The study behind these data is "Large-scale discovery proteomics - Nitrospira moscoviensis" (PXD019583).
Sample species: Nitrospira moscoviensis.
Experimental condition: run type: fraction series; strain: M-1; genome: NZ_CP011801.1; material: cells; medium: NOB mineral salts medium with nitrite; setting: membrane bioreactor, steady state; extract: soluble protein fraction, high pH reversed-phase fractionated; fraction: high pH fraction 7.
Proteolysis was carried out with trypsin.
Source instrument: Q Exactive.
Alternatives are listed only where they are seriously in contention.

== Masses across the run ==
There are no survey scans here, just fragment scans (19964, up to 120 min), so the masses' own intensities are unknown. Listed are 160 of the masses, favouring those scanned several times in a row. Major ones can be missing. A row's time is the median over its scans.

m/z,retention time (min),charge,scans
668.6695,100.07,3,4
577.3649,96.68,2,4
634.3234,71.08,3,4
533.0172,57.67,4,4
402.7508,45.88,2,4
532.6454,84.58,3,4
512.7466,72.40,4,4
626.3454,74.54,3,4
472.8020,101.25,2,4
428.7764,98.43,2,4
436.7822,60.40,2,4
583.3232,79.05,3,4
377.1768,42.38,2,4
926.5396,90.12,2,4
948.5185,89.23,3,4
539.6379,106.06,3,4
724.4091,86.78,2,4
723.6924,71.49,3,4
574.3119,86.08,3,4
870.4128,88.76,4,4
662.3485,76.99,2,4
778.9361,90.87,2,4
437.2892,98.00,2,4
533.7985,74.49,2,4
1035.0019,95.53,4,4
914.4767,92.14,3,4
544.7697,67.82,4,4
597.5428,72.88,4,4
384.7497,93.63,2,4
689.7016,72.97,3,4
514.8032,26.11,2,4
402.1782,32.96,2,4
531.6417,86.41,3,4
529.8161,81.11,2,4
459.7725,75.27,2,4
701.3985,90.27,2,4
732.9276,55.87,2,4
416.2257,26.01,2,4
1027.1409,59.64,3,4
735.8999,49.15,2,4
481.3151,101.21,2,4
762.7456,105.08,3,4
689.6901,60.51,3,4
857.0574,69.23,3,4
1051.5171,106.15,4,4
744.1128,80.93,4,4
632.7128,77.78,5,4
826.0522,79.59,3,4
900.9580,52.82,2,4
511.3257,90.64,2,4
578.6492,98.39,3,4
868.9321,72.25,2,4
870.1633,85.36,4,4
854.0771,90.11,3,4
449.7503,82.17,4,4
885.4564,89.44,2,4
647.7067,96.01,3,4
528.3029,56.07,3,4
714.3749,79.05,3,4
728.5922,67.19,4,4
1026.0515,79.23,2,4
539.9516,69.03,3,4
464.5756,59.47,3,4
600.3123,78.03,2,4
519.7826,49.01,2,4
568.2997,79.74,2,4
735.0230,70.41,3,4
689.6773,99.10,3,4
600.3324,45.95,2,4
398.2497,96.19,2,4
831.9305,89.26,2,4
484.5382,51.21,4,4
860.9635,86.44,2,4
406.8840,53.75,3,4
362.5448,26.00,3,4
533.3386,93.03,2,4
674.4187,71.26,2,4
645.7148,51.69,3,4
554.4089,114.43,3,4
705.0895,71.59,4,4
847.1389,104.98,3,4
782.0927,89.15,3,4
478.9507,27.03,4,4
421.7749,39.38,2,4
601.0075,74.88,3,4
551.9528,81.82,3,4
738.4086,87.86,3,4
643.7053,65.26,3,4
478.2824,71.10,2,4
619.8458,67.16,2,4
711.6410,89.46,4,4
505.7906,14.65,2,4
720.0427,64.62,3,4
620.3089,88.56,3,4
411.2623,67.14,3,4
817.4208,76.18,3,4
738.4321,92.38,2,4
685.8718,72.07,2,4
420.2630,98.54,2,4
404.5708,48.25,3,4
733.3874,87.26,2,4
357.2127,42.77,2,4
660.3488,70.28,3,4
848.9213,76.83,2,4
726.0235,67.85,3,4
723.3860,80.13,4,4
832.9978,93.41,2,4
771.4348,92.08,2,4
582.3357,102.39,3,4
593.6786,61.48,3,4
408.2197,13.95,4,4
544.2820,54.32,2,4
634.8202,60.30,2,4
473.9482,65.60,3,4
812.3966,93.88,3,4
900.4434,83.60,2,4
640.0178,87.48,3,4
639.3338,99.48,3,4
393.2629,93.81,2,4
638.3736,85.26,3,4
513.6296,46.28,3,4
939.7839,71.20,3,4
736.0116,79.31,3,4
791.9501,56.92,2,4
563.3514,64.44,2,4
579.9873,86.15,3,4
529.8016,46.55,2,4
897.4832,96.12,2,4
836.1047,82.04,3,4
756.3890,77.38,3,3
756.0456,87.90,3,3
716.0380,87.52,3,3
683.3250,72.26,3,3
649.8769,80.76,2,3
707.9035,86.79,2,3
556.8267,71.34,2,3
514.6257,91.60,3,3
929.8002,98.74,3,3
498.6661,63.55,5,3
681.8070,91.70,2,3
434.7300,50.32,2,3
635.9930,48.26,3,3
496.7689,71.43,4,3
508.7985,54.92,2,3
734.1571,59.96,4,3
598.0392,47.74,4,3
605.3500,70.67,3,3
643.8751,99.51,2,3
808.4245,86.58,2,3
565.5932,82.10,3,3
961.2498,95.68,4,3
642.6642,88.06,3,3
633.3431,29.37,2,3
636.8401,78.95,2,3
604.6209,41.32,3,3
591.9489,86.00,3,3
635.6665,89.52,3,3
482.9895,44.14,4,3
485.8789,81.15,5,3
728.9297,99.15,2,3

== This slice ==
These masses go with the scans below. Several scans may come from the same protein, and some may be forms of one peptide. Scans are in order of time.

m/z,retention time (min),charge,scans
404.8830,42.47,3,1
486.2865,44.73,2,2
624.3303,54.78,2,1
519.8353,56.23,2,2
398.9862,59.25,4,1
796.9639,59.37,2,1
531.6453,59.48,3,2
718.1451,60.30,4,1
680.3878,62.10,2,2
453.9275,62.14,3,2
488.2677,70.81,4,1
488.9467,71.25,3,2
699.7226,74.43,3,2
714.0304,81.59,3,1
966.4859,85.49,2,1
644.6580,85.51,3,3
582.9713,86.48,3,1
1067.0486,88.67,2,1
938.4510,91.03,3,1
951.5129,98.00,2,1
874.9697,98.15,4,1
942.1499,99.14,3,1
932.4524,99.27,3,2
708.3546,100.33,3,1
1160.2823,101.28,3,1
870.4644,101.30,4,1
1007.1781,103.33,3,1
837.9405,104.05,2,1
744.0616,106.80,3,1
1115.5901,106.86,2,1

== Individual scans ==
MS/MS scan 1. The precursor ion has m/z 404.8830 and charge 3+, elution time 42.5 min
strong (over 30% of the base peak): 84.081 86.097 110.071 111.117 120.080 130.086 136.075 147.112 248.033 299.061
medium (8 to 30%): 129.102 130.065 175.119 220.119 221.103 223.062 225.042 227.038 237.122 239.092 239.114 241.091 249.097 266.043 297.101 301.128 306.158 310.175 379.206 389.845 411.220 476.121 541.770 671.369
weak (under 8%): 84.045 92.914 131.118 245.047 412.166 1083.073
Candidate peptides:
- LQHYFLTYK, probability 99%
Protein: inorganic diphosphatase (ppa, A0A0K2GBL8)
Annotation:
  147.11 y1
  310.18 y2
  411.22 y3
  671.37 y5
  379.21 b3
  129.10 y1-H2O
  130.09 y1-NH3
  541.77 y8-NH3^2+
  301.13 int(HY)
  84.05 immonium Q-NH3
  84.08 immonium K-NH3
  86.10 immonium L/I
  110.07 immonium H
  120.08 immonium F
  136.08 immonium Y

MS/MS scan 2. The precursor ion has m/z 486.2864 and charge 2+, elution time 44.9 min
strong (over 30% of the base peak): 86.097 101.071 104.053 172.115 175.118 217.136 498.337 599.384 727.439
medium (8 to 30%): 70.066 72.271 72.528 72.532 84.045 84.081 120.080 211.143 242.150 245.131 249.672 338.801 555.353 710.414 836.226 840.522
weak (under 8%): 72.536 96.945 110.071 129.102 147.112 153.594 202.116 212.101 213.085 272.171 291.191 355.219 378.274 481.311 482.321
Candidate peptides:
- MLQTPLIR, probability 99%
Protein: Aminomethyltransferase (gcvT, A0A0K2G6S5)
Annotation:
  175.12 y1
  498.34 y4
  249.67 y4^2+
  599.38 y5
  727.44 y6
  840.52 y7
  245.13 b2
  481.31 y4-NH3
  291.19 y5-H2O^2+
  710.41 y6-NH3
  355.22 y6-H2O^2+
  217.14 a2
  211.14 int(PL)
  242.15 int(LQ)
  70.07 immonium P
  84.05 immonium Q-NH3
  86.10 immonium L/I
  101.07 immonium Q
  104.05 immonium M

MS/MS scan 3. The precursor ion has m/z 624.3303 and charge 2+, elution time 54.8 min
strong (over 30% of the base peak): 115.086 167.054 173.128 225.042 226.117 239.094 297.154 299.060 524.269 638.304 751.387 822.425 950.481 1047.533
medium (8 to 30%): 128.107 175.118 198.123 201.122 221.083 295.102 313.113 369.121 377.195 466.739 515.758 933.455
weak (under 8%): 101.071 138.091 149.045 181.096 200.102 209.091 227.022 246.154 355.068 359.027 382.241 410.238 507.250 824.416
Candidate peptides:
- VTPQAINFMAR, probability 99%
Protein: Riboflavin biosynthesis protein RibBA (ribBA, A0A0K2G9V5)
Annotation:
  175.12 y1
  246.15 y2
  377.20 y3
  638.30 y5
  751.39 y6
  822.43 y7
  950.48 y8
  1047.53 y9
  201.12 b2
  933.46 y8-NH3
  515.76 y9-NH3^2+
  173.13 a2
  198.12 int(PQ-CO)
  200.10 int(QA)
  226.12 int(PQ)
  297.15 int(PQA)
  410.24 int(PQAI)
  101.07 immonium Q

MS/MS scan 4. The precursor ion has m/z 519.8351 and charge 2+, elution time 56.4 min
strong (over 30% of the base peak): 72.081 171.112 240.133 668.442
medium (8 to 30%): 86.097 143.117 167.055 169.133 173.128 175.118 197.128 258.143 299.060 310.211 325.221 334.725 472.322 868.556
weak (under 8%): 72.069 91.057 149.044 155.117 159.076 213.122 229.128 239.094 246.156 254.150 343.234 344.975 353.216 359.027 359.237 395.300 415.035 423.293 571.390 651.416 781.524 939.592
Candidate peptides:
- VASIPVLIAR, probability 99%
Protein: Aminomethyltransferase (gcvT, A0A0K2G6S5)
Annotation:
  175.12 y1
  246.16 y2
  359.24 y3
  472.32 y4
  571.39 y5
  668.44 y6
  334.73 y6^2+
  781.52 y7
  868.56 y8
  939.59 y9
  171.11 b2
  258.14 b3
  229.13 y2-NH3
  651.42 y6-NH3
  240.13 b3-H2O
  353.22 b4-H2O
  143.12 a2
  159.08 int(AS)
  169.13 int(PV-CO)
  197.13 int(PV)
  310.21 int(IPV)
  423.29 int(IPVL)
  72.08 immonium V
  86.10 immonium L/I

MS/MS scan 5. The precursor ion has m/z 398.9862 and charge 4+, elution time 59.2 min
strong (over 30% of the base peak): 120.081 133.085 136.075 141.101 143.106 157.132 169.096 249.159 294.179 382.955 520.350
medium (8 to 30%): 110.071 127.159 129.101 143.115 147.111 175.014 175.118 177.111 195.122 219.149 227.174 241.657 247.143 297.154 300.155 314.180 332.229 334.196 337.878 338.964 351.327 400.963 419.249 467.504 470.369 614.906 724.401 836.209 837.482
Candidate peptides:
- KGQPVFVLGHLLER, probability 90%
Protein: Uncharacterized protein (NITMOv2_2093, A0A0K2GC31)
Annotation:
  175.12 y1
  334.20 y5^2+
  724.40 y6
  837.48 y7
  419.25 y7^2+
  314.18 b3
  169.10 b2-NH3
  297.15 b3-NH3
  247.14 b5-NH3^2+
  110.07 immonium H
  120.08 immonium F

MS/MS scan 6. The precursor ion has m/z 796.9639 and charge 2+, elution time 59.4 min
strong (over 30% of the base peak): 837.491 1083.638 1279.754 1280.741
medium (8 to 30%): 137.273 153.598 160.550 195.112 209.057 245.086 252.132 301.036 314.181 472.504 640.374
Candidate peptides:
- KGQPVFVLGHLLER, probability 60%
Protein: Uncharacterized protein (NITMOv2_2093, A0A0K2GC31), if the peptide is right
Annotation:
  837.49 y7
  1083.64 y9
  1279.75 y11
  640.37 y11^2+
  314.18 b3

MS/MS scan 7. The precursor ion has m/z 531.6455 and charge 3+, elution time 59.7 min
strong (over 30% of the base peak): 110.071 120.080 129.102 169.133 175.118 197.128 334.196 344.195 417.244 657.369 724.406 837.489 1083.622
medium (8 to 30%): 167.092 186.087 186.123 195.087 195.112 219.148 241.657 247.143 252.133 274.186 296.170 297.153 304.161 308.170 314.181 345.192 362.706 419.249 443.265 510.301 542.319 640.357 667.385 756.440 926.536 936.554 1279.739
The same neutral mass as scan 5, in a different charge state and at about the same time. The peaks in common include that scan's b3, y1, y5^2+, y6, y7 and y7^2+.
Candidate peptides:
- KGQPVFVLGHLLER, probability 99%
Protein: Uncharacterized protein (NITMOv2_2093, A0A0K2GC31)
Annotation:
  175.12 y1
  304.16 y2
  417.24 y3
  667.39 y5
  334.20 y5^2+
  724.41 y6
  362.71 y6^2+
  837.49 y7
  419.25 y7^2+
  936.55 y8
  1083.62 y9
  542.32 y9^2+
  1279.74 y11
  186.12 b2
  314.18 b3
  510.30 b5
  657.37 b6
  756.44 b7
  926.54 b9
  296.17 b3-H2O
  297.15 b3-NH3
  247.14 b5-NH3^2+
  167.09 int(GH-CO)
  169.13 int(PV-CO)
  186.09 int(GQ)
  195.09 int(GH)
  197.13 int(PV)
  308.17 int(LGH)
  344.20 int(PVF)
  443.27 int(PVFV)
  110.07 immonium H
  120.08 immonium F

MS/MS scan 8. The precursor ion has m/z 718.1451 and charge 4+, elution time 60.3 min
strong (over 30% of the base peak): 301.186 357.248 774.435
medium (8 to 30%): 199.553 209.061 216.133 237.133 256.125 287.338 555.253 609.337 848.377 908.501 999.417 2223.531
Candidate peptides:
- ATTVHVAIDPTSKPSDLARPGHIFPLK isolated at M+1, probability 60%
Protein: Riboflavin biosynthesis protein RibBA (ribBA, A0A0K2G9V5), if the peptide is right
Annotation:
  357.25 y3
  774.44 y14^2+
  609.34 b6
  908.50 b9
  256.13 b3-H2O

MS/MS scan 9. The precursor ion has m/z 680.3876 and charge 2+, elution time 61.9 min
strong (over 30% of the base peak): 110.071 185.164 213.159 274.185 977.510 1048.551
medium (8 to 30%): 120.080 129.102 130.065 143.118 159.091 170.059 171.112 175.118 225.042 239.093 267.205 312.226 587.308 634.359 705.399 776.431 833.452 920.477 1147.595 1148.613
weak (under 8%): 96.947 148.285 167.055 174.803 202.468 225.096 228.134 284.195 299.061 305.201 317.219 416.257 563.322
Candidate peptides:
- VLVAGSGAAAFLQR, probability 99%
Protein: Aminomethyltransferase (gcvT, A0A0K2G6S5)
Annotation:
  175.12 y1
  416.26 y3
  563.32 y4
  634.36 y5
  705.40 y6
  776.43 y7
  833.45 y8
  920.48 y9
  977.51 y10
  1048.55 y11
  1147.60 y12
  213.16 b2
  312.23 b3
  185.16 a2
  143.12 int(VA-CO)
  171.11 int(VA)
  228.13 int(VAG)
  284.20 int(LVA)
  120.08 immonium F

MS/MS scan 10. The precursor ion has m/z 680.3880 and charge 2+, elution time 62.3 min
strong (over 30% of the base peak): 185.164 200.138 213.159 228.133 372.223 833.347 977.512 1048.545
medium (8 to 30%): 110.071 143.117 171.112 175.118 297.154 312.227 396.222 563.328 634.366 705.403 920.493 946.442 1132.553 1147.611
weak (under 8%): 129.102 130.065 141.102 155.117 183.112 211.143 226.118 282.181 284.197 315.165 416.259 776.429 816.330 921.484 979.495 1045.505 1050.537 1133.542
Same precursor as scan 9 and at about the same time. Recurring here: scan 9's y4, y5, y6, y7, y9, y10, y11 and y12.
Candidate peptides:
- VLVAGSGAAAFLQR, probability 99%
Protein: Aminomethyltransferase (gcvT, A0A0K2G6S5)
Annotation:
  175.12 y1
  416.26 y3
  563.33 y4
  634.37 y5
  705.40 y6
  776.43 y7
  920.49 y9
  977.51 y10
  1048.55 y11
  1147.61 y12
  213.16 b2
  312.23 b3
  185.16 a2
  143.12 int(VA-CO)
  171.11 int(VA)
  228.13 int(VAG)
  284.20 int(LVA)
  315.17 int(VAGS)

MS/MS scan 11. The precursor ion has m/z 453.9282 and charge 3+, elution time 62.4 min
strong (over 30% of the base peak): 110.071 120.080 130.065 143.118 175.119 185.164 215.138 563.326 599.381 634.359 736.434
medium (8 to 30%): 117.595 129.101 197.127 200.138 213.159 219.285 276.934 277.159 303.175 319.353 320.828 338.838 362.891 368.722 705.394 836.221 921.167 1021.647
Same neutral mass as scan 10, in a different charge state and at about the same time. Shared peaks include scan 10's b2, y1, y4, y5 and y6.
Candidate peptides:
- VLVAGSGAAAFLQR, probability 90%
Protein: Aminomethyltransferase (gcvT, A0A0K2G6S5)
Annotation:
  175.12 y1
  303.18 y2
  563.33 y4
  634.36 y5
  705.39 y6
  213.16 b2
  185.16 a2
  120.08 immonium F

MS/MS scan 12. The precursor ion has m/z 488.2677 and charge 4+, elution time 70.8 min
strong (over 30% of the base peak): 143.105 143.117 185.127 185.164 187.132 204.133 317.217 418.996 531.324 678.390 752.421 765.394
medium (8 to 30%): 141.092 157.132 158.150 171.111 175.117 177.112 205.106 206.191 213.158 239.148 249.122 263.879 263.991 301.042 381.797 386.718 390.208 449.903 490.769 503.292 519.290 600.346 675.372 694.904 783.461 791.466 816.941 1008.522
Candidate peptides:
- GIFEDLLRPHPGVVSSAR, probability 90%
Protein: Mercuric transport protein MerT (NITMOv2_4203, A0A0K2GHY6)
Annotation:
  175.12 y1
  519.29 y5
  675.37 y7
  386.72 y8^2+
  694.90 y13^2+
  752.42 y14^2+
  816.94 y15^2+
  171.11 b2
  600.35 y6-H2O
  143.12 a2

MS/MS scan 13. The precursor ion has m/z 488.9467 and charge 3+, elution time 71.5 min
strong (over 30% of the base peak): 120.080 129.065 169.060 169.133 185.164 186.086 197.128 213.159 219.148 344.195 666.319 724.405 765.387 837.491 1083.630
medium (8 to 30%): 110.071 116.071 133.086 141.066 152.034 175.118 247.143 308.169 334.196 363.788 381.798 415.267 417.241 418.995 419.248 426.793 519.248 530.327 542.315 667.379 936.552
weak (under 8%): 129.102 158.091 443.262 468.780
Compared with scan 7, this peptide measures about 128.10 Da lighter. The peaks in common include scan 7's y5, y5^2+, y6, y7, y7^2+, y8, y9 and y9^2+. Shifted by that mass: that scan's b3 to 186.09 (b2 here).
Candidate peptides:
- GQPVFVLGHLLER, probability 99%
Protein: Uncharacterized protein (NITMOv2_2093, A0A0K2GC31)
Annotation:
  175.12 y1
  417.24 y3
  530.33 y4
  667.38 y5
  334.20 y5^2+
  724.41 y6
  837.49 y7
  419.25 y7^2+
  936.55 y8
  468.78 y8^2+
  1083.63 y9
  542.32 y9^2+
  186.09 b2
  169.06 b2-NH3
  158.09 a2
  169.13 int(PV-CO)
  185.16 int(VL-CO)
  197.13 int(PV)
  213.16 int(VL)
  219.15 int(VF-CO)
  247.14 int(VF)
  308.17 int(LGH)
  344.20 int(PVF)
  443.26 int(PVFV)
  110.07 immonium H
  120.08 immonium F

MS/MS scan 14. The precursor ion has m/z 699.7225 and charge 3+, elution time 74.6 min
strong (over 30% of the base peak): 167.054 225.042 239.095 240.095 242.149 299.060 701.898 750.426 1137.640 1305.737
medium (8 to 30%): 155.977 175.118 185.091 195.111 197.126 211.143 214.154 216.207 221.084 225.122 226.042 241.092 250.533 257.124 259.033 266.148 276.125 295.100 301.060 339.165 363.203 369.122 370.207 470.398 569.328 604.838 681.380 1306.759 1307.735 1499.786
Candidate peptides:
- LQQIDPPPAPFLVQQLHR, probability 99%
Protein: 7,8-dihydroneopterin aldolase (NITMOv2_1436, A0A0K2GA86)
Annotation:
  175.12 y1
  681.38 y5
  1137.64 y9
  569.33 y9^2+
  1305.74 y11
  701.90 y12^2+
  750.43 y13^2+
  242.15 b2
  370.21 b3
  225.12 b2-NH3
  214.15 a2
  195.11 int(PP)
  257.12 int(QQ)
  266.15 int(PPA)
  363.20 int(PPPA)

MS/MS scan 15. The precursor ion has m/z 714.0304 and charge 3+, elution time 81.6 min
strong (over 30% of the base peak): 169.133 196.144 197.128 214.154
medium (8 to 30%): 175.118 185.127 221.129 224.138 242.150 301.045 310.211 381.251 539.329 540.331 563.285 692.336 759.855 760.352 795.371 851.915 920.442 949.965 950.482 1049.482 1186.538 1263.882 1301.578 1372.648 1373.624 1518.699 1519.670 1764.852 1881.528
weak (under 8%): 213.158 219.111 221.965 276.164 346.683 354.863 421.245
Candidate peptides:
- QLPVLAFANHEEVETWTR, probability 99%
Protein: Response regulatory domain-containing protein (NITMOv2_0945, A0A0K2G929)
Annotation:
  175.12 y1
  276.16 y2
  563.29 y4
  692.34 y5
  920.44 y7
  1049.48 y8
  1186.54 y9
  1518.70 y12
  759.86 y12^2+
  795.37 y13^2+
  851.92 y14^2+
  949.97 y16^2+
  242.15 b2
  224.14 b2-H2O
  421.25 b4-NH3
  214.15 a2
  310.21 int(LPV)
  381.25 int(PVLA)
  760.35 y12^2+ isotope

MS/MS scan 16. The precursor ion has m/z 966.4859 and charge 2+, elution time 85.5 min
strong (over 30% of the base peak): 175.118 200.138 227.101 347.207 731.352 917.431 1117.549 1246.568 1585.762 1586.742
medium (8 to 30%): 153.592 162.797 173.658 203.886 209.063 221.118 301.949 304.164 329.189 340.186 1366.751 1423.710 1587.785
Candidate peptides:
- AKFPELESLWPAGMAER, probability 99%
Protein: inorganic diphosphatase (ppa, A0A0K2GBL8)
Annotation:
  175.12 y1
  304.16 y2
  731.35 y7
  917.43 y8
  1117.55 y10
  1246.57 y11
  1585.76 y14
  200.14 b2
  347.21 b3
  227.10 int(PE)
  340.19 int(PEL)

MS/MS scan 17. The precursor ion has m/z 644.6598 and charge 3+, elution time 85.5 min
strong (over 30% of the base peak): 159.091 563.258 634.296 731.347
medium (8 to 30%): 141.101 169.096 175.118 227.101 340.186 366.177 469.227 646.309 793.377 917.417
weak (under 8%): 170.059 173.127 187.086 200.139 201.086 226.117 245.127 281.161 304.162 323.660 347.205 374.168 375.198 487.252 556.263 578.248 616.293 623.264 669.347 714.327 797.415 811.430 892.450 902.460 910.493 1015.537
The same neutral mass as scan 16, in a different charge state and at about the same time. Shared peaks include scan 16's b2, b3, y1, y2, y7 and y8.
Candidate peptides:
- AKFPELESLWPAGMAER, probability 99%
Protein: inorganic diphosphatase (ppa, A0A0K2GBL8)
Annotation:
  175.12 y1
  304.16 y2
  375.20 y3
  563.26 y5
  634.30 y6
  731.35 y7
  366.18 y7^2+
  917.42 y8
  793.38 y14^2+
  200.14 b2
  347.21 b3
  902.46 b8
  1015.54 b9
  616.29 y6-H2O
  714.33 y7-NH3
  797.42 b7-H2O
  141.10 int(PA-CO)
  169.10 int(PA)
  201.09 int(AE)
  226.12 int(PAG)
  227.10 int(PE)
  245.13 int(FP)
  340.19 int(PEL)
  374.17 int(FPE)
  469.23 int(PELE)
  487.25 int(FPEL)
  669.35 int(PELESL)
  159.09 immonium W

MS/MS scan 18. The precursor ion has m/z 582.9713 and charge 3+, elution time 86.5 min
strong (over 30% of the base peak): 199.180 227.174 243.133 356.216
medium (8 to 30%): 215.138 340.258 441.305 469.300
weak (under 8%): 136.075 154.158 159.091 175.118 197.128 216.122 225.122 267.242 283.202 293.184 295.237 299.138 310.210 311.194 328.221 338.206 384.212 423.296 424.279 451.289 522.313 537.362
Candidate peptides: unidentified

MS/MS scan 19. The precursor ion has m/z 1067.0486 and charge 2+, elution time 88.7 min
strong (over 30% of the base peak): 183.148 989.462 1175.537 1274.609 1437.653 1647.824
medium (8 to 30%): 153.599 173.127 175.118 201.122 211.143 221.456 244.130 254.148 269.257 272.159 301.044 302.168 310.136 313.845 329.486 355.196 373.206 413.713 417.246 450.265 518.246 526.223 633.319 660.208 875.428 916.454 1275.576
Candidate peptides:
- LASLTPIYVWNGANTDLER, probability 95%
Protein: Tll0287-like domain-containing protein (NITMOv2_1038, A0A0K2G9E0)
Annotation:
  175.12 y1
  417.25 y3
  633.32 y5
  875.43 y8
  989.46 y9
  1175.54 y10
  1274.61 y11
  1437.65 y12
  1647.82 y14
  272.16 b3
  254.15 b3-H2O
  173.13 int(SL-CO)
  183.15 int(PI-CO)
  201.12 int(SL)
  211.14 int(PI)
  302.17 int(SLT)
  373.21 int(ASLT)

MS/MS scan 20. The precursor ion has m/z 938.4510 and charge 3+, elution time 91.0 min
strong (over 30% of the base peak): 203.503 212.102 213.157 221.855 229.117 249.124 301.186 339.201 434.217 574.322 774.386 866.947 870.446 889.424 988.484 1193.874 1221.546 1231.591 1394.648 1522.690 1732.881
Candidate peptides:
- LVEFAGWEM[+15.9949]PIQYSGVVDEYHAVR isolated at M+2, probability 80%
- LVEFAGW[+15.9949]EMPIQYSGVVDEYHAVR isolated at M+2, probability 10%
Protein: Aminomethyltransferase (gcvT, A0A0K2G6S5)
Annotation (first sequence):
  774.39 y6
  889.42 y7
  988.48 y8
  1231.59 y11
  1394.65 y12
  1732.88 y15
  866.95 y15^2+
  213.16 b2
  229.12 int(VE)
  339.20 int(PIQ)

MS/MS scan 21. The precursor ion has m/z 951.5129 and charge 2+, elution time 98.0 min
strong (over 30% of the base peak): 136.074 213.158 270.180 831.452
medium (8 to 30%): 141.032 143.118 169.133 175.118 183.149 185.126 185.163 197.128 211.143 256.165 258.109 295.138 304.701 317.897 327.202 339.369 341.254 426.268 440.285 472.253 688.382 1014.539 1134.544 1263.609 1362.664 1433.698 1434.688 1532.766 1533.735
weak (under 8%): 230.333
Candidate peptides:
- LVGVVAVESTDPLAFMPR isolated at M+1, probability 99%
Protein: Putative phytochrome sensor protein (NITMOv2_0464, A0A0K2G7K2)
Annotation:
  175.12 y1
  831.45 y7
  1134.54 y10
  1362.66 y12
  1433.70 y13
  1532.77 y14
  213.16 b2
  270.18 b3
  185.16 a2
  183.15 int(PL-CO)
  185.13 int(LA)
  211.14 int(PL)
  256.17 int(VGV)
  327.20 int(GVVA)

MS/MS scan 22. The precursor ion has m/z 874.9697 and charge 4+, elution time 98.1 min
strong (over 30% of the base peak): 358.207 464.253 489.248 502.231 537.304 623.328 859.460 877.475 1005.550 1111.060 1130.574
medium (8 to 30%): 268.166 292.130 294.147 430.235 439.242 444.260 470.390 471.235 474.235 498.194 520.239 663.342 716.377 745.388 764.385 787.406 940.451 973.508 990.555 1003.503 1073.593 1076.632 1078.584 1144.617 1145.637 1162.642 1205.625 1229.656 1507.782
Candidate peptides:
- TIPHSDILLTAIPIGGFSLADGGEADDKIIAVM[+15.9949]K isolated at M+2, probability 60%
Protein: inorganic diphosphatase (ppa, A0A0K2GBL8), if the peptide is right
Annotation:
  294.15 y2
  464.25 y4
  764.39 b7
  877.48 b8
  439.24 b8^2+
  990.56 b9
  1162.64 b11
  973.51 b29^3+
  859.46 b8-H2O
  430.24 b8-H2O^2+
  1073.59 b10-H2O
  537.30 b10-H2O^2+
  1507.78 b30-NH3^2+
  268.17 int(PIG)
  292.13 int(GFS)
  663.34 int(PHSDIL)

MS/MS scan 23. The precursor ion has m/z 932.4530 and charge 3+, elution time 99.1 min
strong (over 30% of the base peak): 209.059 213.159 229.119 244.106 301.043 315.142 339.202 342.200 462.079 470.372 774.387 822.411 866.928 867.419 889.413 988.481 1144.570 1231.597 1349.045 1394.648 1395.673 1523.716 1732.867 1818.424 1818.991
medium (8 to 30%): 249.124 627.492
Candidate peptides:
- LVEFAGWEMPIQYSGVVDEYHAVR, probability 90%
Protein: Aminomethyltransferase (gcvT, A0A0K2G6S5)
Annotation:
  774.39 y6
  889.41 y7
  988.48 y8
  1144.57 y10
  1231.60 y11
  1394.65 y12
  1732.87 y15
  866.93 y15^2+
  213.16 b2
  342.20 b3
  229.12 int(VE)
  244.11 int(GW)
  315.14 int(AGW)
  339.20 int(PIQ)

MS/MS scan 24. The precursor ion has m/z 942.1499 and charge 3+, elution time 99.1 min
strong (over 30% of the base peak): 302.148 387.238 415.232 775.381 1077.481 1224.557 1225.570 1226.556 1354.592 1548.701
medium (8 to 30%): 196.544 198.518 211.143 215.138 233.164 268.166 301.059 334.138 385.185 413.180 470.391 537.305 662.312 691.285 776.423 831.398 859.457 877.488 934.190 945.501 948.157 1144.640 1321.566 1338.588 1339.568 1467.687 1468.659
Candidate peptides:
- TIPHSDILLTAIPIGGFSLADGGEADDK isolated at M+1, probability 90%
Protein: inorganic diphosphatase (ppa, A0A0K2GBL8)
Annotation:
  691.29 y7
  1077.48 y11
  1224.56 y12
  1338.59 y14
  1548.70 y16
  831.40 y17^2+
  215.14 b2
  877.49 b8
  1321.57 y14-NH3
  859.46 b8-H2O
  537.31 b10-H2O^2+
  1144.64 b11-H2O
  268.17 int(PIG)
  1225.57 y12 isotope

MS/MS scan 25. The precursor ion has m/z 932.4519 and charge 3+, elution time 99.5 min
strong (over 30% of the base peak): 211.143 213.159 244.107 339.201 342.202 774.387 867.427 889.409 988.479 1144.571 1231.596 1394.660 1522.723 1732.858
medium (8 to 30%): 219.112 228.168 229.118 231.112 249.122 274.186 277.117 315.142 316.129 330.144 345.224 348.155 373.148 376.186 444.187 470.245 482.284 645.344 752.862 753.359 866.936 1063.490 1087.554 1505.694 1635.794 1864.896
The same precursor as scan 23 and at about the same time. Recurring here: scan 23's y6, y7, y8, y10, y11, y12, y15 and y15^2+.
Candidate peptides:
- LVEFAGWEMPIQYSGVVDEYHAVR, probability 99%
Protein: Aminomethyltransferase (gcvT, A0A0K2G6S5)
Annotation:
  274.19 y2
  345.22 y3
  482.28 y4
  645.34 y5
  774.39 y6
  889.41 y7
  988.48 y8
  1087.55 y9
  1144.57 y10
  1231.60 y11
  1394.66 y12
  1522.72 y13
  1635.79 y14
  1732.86 y15
  866.94 y15^2+
  213.16 b2
  342.20 b3
  1063.49 b9
  1505.69 y13-NH3
  752.86 y13-H2O^2+
  753.36 y13-NH3^2+
  211.14 int(PI)
  219.11 int(FA)
  229.12 int(VE)
  244.11 int(GW)
  249.12 int(EF-CO)
  277.12 int(EF)
  315.14 int(AGW)
  316.13 int(WE)
  330.14 int(EFA-H2O)
  339.20 int(PIQ)
  348.16 int(EFA)
  373.15 int(GWE)
  376.19 int(VEF)
  444.19 int(AGWE)
  470.25 int(MPIQ)

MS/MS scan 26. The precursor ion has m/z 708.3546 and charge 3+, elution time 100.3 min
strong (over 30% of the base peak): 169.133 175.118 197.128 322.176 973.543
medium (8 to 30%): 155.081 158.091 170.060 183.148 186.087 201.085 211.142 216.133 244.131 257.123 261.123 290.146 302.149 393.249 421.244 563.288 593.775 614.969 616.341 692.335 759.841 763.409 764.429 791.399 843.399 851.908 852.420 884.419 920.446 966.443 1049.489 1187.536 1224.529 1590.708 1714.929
Against scan 15, the neutral mass is about 17.03 Da lighter. Recurring here: scan 15's y1, y4, y5, y7, y8, y12^2+ and y14^2+.
Candidate peptides:
- [-17.0265]-QLPVLAFANHEEVETWTR, probability 99%
Protein: Response regulatory domain-containing protein (NITMOv2_0945, A0A0K2G929)
Annotation:
  175.12 y1
  563.29 y4
  692.34 y5
  791.40 y6
  920.45 y7
  1049.49 y8
  593.78 y9^2+
  759.84 y12^2+
  851.91 y14^2+
  322.18 b3
  421.24 b4
  158.09 y1-NH3
  843.40 y14-NH3^2+
  966.44 b17-NH3^2+
  197.13 a2
  393.25 a4
  183.15 int(LP-CO)
  186.09 int(AN)
  211.14 int(LP)

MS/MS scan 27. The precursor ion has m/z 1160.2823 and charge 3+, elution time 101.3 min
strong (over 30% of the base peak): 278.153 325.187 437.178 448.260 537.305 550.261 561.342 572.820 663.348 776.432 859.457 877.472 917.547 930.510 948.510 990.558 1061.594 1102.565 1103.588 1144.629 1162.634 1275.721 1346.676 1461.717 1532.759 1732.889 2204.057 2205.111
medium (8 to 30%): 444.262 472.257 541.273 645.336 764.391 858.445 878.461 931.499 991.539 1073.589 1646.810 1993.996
Candidate peptides:
- TIPHSDILLTAIPIGGFSLADGGEADDKIIAVMK, probability 90%
Protein: inorganic diphosphatase (ppa, A0A0K2GBL8)
Annotation:
  278.15 y2
  448.26 y4
  561.34 y5
  917.55 y8
  645.34 y12^2+
  1346.68 y13
  1461.72 y14
  1532.76 y15
  1732.89 y17
  1994.00 y20
  1102.57 y22^2+
  764.39 b7
  877.47 b8
  990.56 b9
  1162.63 b11
  1275.72 b12
  858.45 y17-NH3^2+
  859.46 b8-H2O
  1073.59 b10-H2O
  537.31 b10-H2O^2+
  1144.63 b11-H2O
  572.82 b11-H2O^2+
  325.19 int(PIGG)
  437.18 int(PHSD)
  472.26 int(PIGGF)
  550.26 int(PHSDI)
  663.35 int(PHSDIL)

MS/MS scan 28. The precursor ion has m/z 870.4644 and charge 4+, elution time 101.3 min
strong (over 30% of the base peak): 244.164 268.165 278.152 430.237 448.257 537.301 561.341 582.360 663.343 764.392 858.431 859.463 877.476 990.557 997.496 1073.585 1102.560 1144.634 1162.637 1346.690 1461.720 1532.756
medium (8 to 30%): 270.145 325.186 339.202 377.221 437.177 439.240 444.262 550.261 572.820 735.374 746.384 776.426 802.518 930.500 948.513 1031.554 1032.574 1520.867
Same neutral mass as scan 27, at another charge and at about the same time. The peaks in common include that scan's b11, y2, y4, y5, y13, y14, y15 and y22^2+.
Candidate peptides:
- TIPHSDILLTAIPIGGFSLADGGEADDKIIAVMK, probability 90%
Protein: inorganic diphosphatase (ppa, A0A0K2GBL8)
Annotation:
  278.15 y2
  377.22 y3
  448.26 y4
  561.34 y5
  802.52 y7
  1032.57 y9
  1346.69 y13
  1461.72 y14
  1532.76 y15
  997.50 y20^2+
  1102.56 y22^2+
  735.37 y22^3+
  764.39 b7
  877.48 b8
  439.24 b8^2+
  990.56 b9
  1162.64 b11
  858.43 y17-NH3^2+
  746.38 b7-H2O
  859.46 b8-H2O
  430.24 b8-H2O^2+
  1073.59 b10-H2O
  537.30 b10-H2O^2+
  1144.63 b11-H2O
  572.82 b11-H2O^2+
  268.17 int(PIG)
  325.19 int(PIGG)
  437.18 int(PHSD)
  550.26 int(PHSDI)
  663.34 int(PHSDIL)

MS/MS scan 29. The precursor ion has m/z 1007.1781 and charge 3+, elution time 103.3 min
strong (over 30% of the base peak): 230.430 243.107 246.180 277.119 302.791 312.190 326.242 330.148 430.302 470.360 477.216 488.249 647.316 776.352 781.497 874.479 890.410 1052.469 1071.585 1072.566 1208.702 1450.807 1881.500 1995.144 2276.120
Candidate peptides:
- LPTMFGEFEAVAFENQVDNVTHIALVK, probability 90%
Protein: Riboflavin biosynthesis protein RibBA (ribBA, A0A0K2G9V5)
Annotation:
  246.18 y2
  430.30 y4
  781.50 y7
  1208.70 y11
  1450.81 y13
  312.19 b3
  647.32 b6
  776.35 b7
  1052.47 b9
  330.15 int(PTM)
  477.22 int(PTMF)

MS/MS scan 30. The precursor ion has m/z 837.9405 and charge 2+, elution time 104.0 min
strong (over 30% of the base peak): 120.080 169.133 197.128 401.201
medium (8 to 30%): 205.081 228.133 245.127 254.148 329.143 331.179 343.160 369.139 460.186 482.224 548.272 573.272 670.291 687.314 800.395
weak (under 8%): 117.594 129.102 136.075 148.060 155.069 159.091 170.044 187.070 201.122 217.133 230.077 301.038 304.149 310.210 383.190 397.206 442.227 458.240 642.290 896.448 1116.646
Candidate peptides:
- LNDVMGGIIITFPVGE, probability 99%
Protein: Tll0287-like domain-containing protein (NITMOv2_1038, A0A0K2G9E0)
Annotation:
  148.06 y1
  205.08 y2
  304.15 y3
  401.20 y4
  548.27 y5
  228.13 b2
  343.16 b3
  442.23 b4
  573.27 b5
  687.31 b7
  800.40 b8
  187.07 y2-H2O
  383.19 y4-H2O
  896.45 b9-NH3
  169.13 int(PV-CO)
  197.13 int(PV)
  217.13 int(FP-CO)
  230.08 int(ND)
  245.13 int(FP)
  254.15 int(PVG)
  329.14 int(NDV)
  460.19 int(NDVM)
  120.08 immonium F

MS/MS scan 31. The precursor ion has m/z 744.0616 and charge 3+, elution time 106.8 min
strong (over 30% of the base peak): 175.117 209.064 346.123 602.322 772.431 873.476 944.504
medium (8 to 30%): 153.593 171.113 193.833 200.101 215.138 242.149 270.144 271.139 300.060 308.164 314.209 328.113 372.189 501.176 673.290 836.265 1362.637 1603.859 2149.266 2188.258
Candidate peptides:
- EDTMLTIVAAQLATGIEQLGR, probability 90%
Protein: Putative phytochrome sensor protein (NITMOv2_0464, A0A0K2G7K2)
Annotation:
  175.12 y1
  602.32 y5
  772.43 y7
  873.48 y8
  944.50 y9
  346.12 b3
  328.11 b3-H2O
  673.29 b6-H2O
  171.11 int(VA)
  200.10 int(AQ)
  215.14 int(LT)
  242.15 int(QL)
  271.14 int(AAQ)

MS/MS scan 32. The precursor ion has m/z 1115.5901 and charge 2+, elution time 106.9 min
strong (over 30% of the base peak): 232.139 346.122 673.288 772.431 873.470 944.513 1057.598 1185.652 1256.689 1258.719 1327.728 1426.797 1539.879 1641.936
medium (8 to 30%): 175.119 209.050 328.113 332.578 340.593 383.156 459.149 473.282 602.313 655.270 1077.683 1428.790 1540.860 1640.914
The same neutral mass as scan 31, at another charge and at about the same time. Shared peaks include scan 31's b3, y1, y7, y8 and y9.
Candidate peptides:
- EDTMLTIVAAQLATGIEQLGR, probability 99%
Protein: Putative phytochrome sensor protein (NITMOv2_0464, A0A0K2G7K2)
Annotation:
  175.12 y1
  232.14 y2
  473.28 y4
  772.43 y7
  873.47 y8
  944.51 y9
  1057.60 y10
  1185.65 y11
  1256.69 y12
  1327.73 y13
  1426.80 y14
  1539.88 y15
  1640.91 y16
  346.12 b3
  328.11 b3-H2O
  459.15 b4-H2O
  673.29 b6-H2O

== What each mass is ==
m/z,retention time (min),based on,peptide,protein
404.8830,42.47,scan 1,LQHYFLTYK,ppa
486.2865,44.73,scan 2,MLQTPLIR,gcvT
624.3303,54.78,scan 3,VTPQAINFMAR,ribBA
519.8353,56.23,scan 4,VASIPVLIAR,gcvT
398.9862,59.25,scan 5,KGQPVFVLGHLLER,Uncharacterized protein (A0A0K2GC31)
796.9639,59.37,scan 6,KGQPVFVLGHLLER (uncertain),"Uncharacterized protein (A0A0K2GC31), if the peptide is right"
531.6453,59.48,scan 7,KGQPVFVLGHLLER,Uncharacterized protein (A0A0K2GC31)
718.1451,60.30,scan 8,ATTVHVAIDPTSKPSDLARPGHIFPLK isolated at M+1 (uncertain),"ribBA, if the peptide is right"
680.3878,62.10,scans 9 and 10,VLVAGSGAAAFLQR,gcvT
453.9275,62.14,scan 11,VLVAGSGAAAFLQR,gcvT
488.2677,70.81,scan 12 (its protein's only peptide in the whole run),GIFEDLLRPHPGVVSSAR,Mercuric transport protein MerT (A0A0K2GHY6) (rests on one peptide)
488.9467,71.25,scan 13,GQPVFVLGHLLER,Uncharacterized protein (A0A0K2GC31)
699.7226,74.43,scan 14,LQQIDPPPAPFLVQQLHR,"7,8-dihydroneopterin aldolase (A0A0K2GA86)"
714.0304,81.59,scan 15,QLPVLAFANHEEVETWTR,Response regulatory domain-containing protein (A0A0K2G929)
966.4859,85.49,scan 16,AKFPELESLWPAGMAER,ppa
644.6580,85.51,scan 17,AKFPELESLWPAGMAER,ppa
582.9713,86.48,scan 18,unassigned,-
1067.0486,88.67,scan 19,LASLTPIYVWNGANTDLER,Tll0287-like domain-containing protein (A0A0K2G9E0)
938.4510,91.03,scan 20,LVEFAGWEM[+15.9949]PIQYSGVVDEYHAVR isolated at M+2 (site uncertain),gcvT
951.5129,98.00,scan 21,LVGVVAVESTDPLAFMPR isolated at M+1,Putative phytochrome sensor protein (A0A0K2G7K2)
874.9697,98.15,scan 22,TIPHSDILLTAIPIGGFSLADGGEADDKIIAVM[+15.9949]K isolated at M+2 (uncertain),"ppa, if the peptide is right"
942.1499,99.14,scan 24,TIPHSDILLTAIPIGGFSLADGGEADDK isolated at M+1,ppa
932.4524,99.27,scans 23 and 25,LVEFAGWEMPIQYSGVVDEYHAVR,gcvT
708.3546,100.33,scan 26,[-17.0265]-QLPVLAFANHEEVETWTR,Response regulatory domain-containing protein (A0A0K2G929)
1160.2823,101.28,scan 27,TIPHSDILLTAIPIGGFSLADGGEADDKIIAVMK,ppa
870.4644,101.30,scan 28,TIPHSDILLTAIPIGGFSLADGGEADDKIIAVMK,ppa
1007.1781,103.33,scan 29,LPTMFGEFEAVAFENQVDNVTHIALVK,ribBA
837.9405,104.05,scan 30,LNDVMGGIIITFPVGE,Tll0287-like domain-containing protein (A0A0K2G9E0)
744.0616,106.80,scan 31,EDTMLTIVAAQLATGIEQLGR,Putative phytochrome sensor protein (A0A0K2G7K2)
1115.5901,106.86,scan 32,EDTMLTIVAAQLATGIEQLGR,Putative phytochrome sensor protein (A0A0K2G7K2)

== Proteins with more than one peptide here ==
- Scans 1, 16, 17, 24, 27 and 28: 4 peptides of inorganic diphosphatase (ppa, A0A0K2GBL8). These scans cover residues 115-148, 170-178 and 212-228 of its 228 residues. Scan 22 may belong here too.
- Scans 2, 4, 9, 10, 11, 20, 23 and 25: 4 peptides of Aminomethyltransferase (gcvT, A0A0K2G6S5). These scans cover residues 1-8, 17-40, 54-67 and 177-186 of its 367 residues.
- Scans 3 and 29: 2 peptides of Riboflavin biosynthesis protein RibBA (ribBA, A0A0K2G9V5). These scans cover residues 42-52 and 216-242 of its 402 residues. Scan 8 may belong here too.
- Scans 5, 7 and 13: 2 peptides of Uncharacterized protein (NITMOv2_2093, A0A0K2GC31). These scans cover residues 30-43 of its 121 residues. Scan 6 may belong here too.
- Scans 19 and 30: 2 peptides of Tll0287-like domain-containing protein (NITMOv2_1038, A0A0K2G9E0). These scans cover residues 108-126 and 182-197 of its 197 residues.
- Scans 21, 31 and 32: 2 peptides of Putative phytochrome sensor protein (NITMOv2_0464, A0A0K2G7K2). These scans cover residues 293-331 of its 460 residues.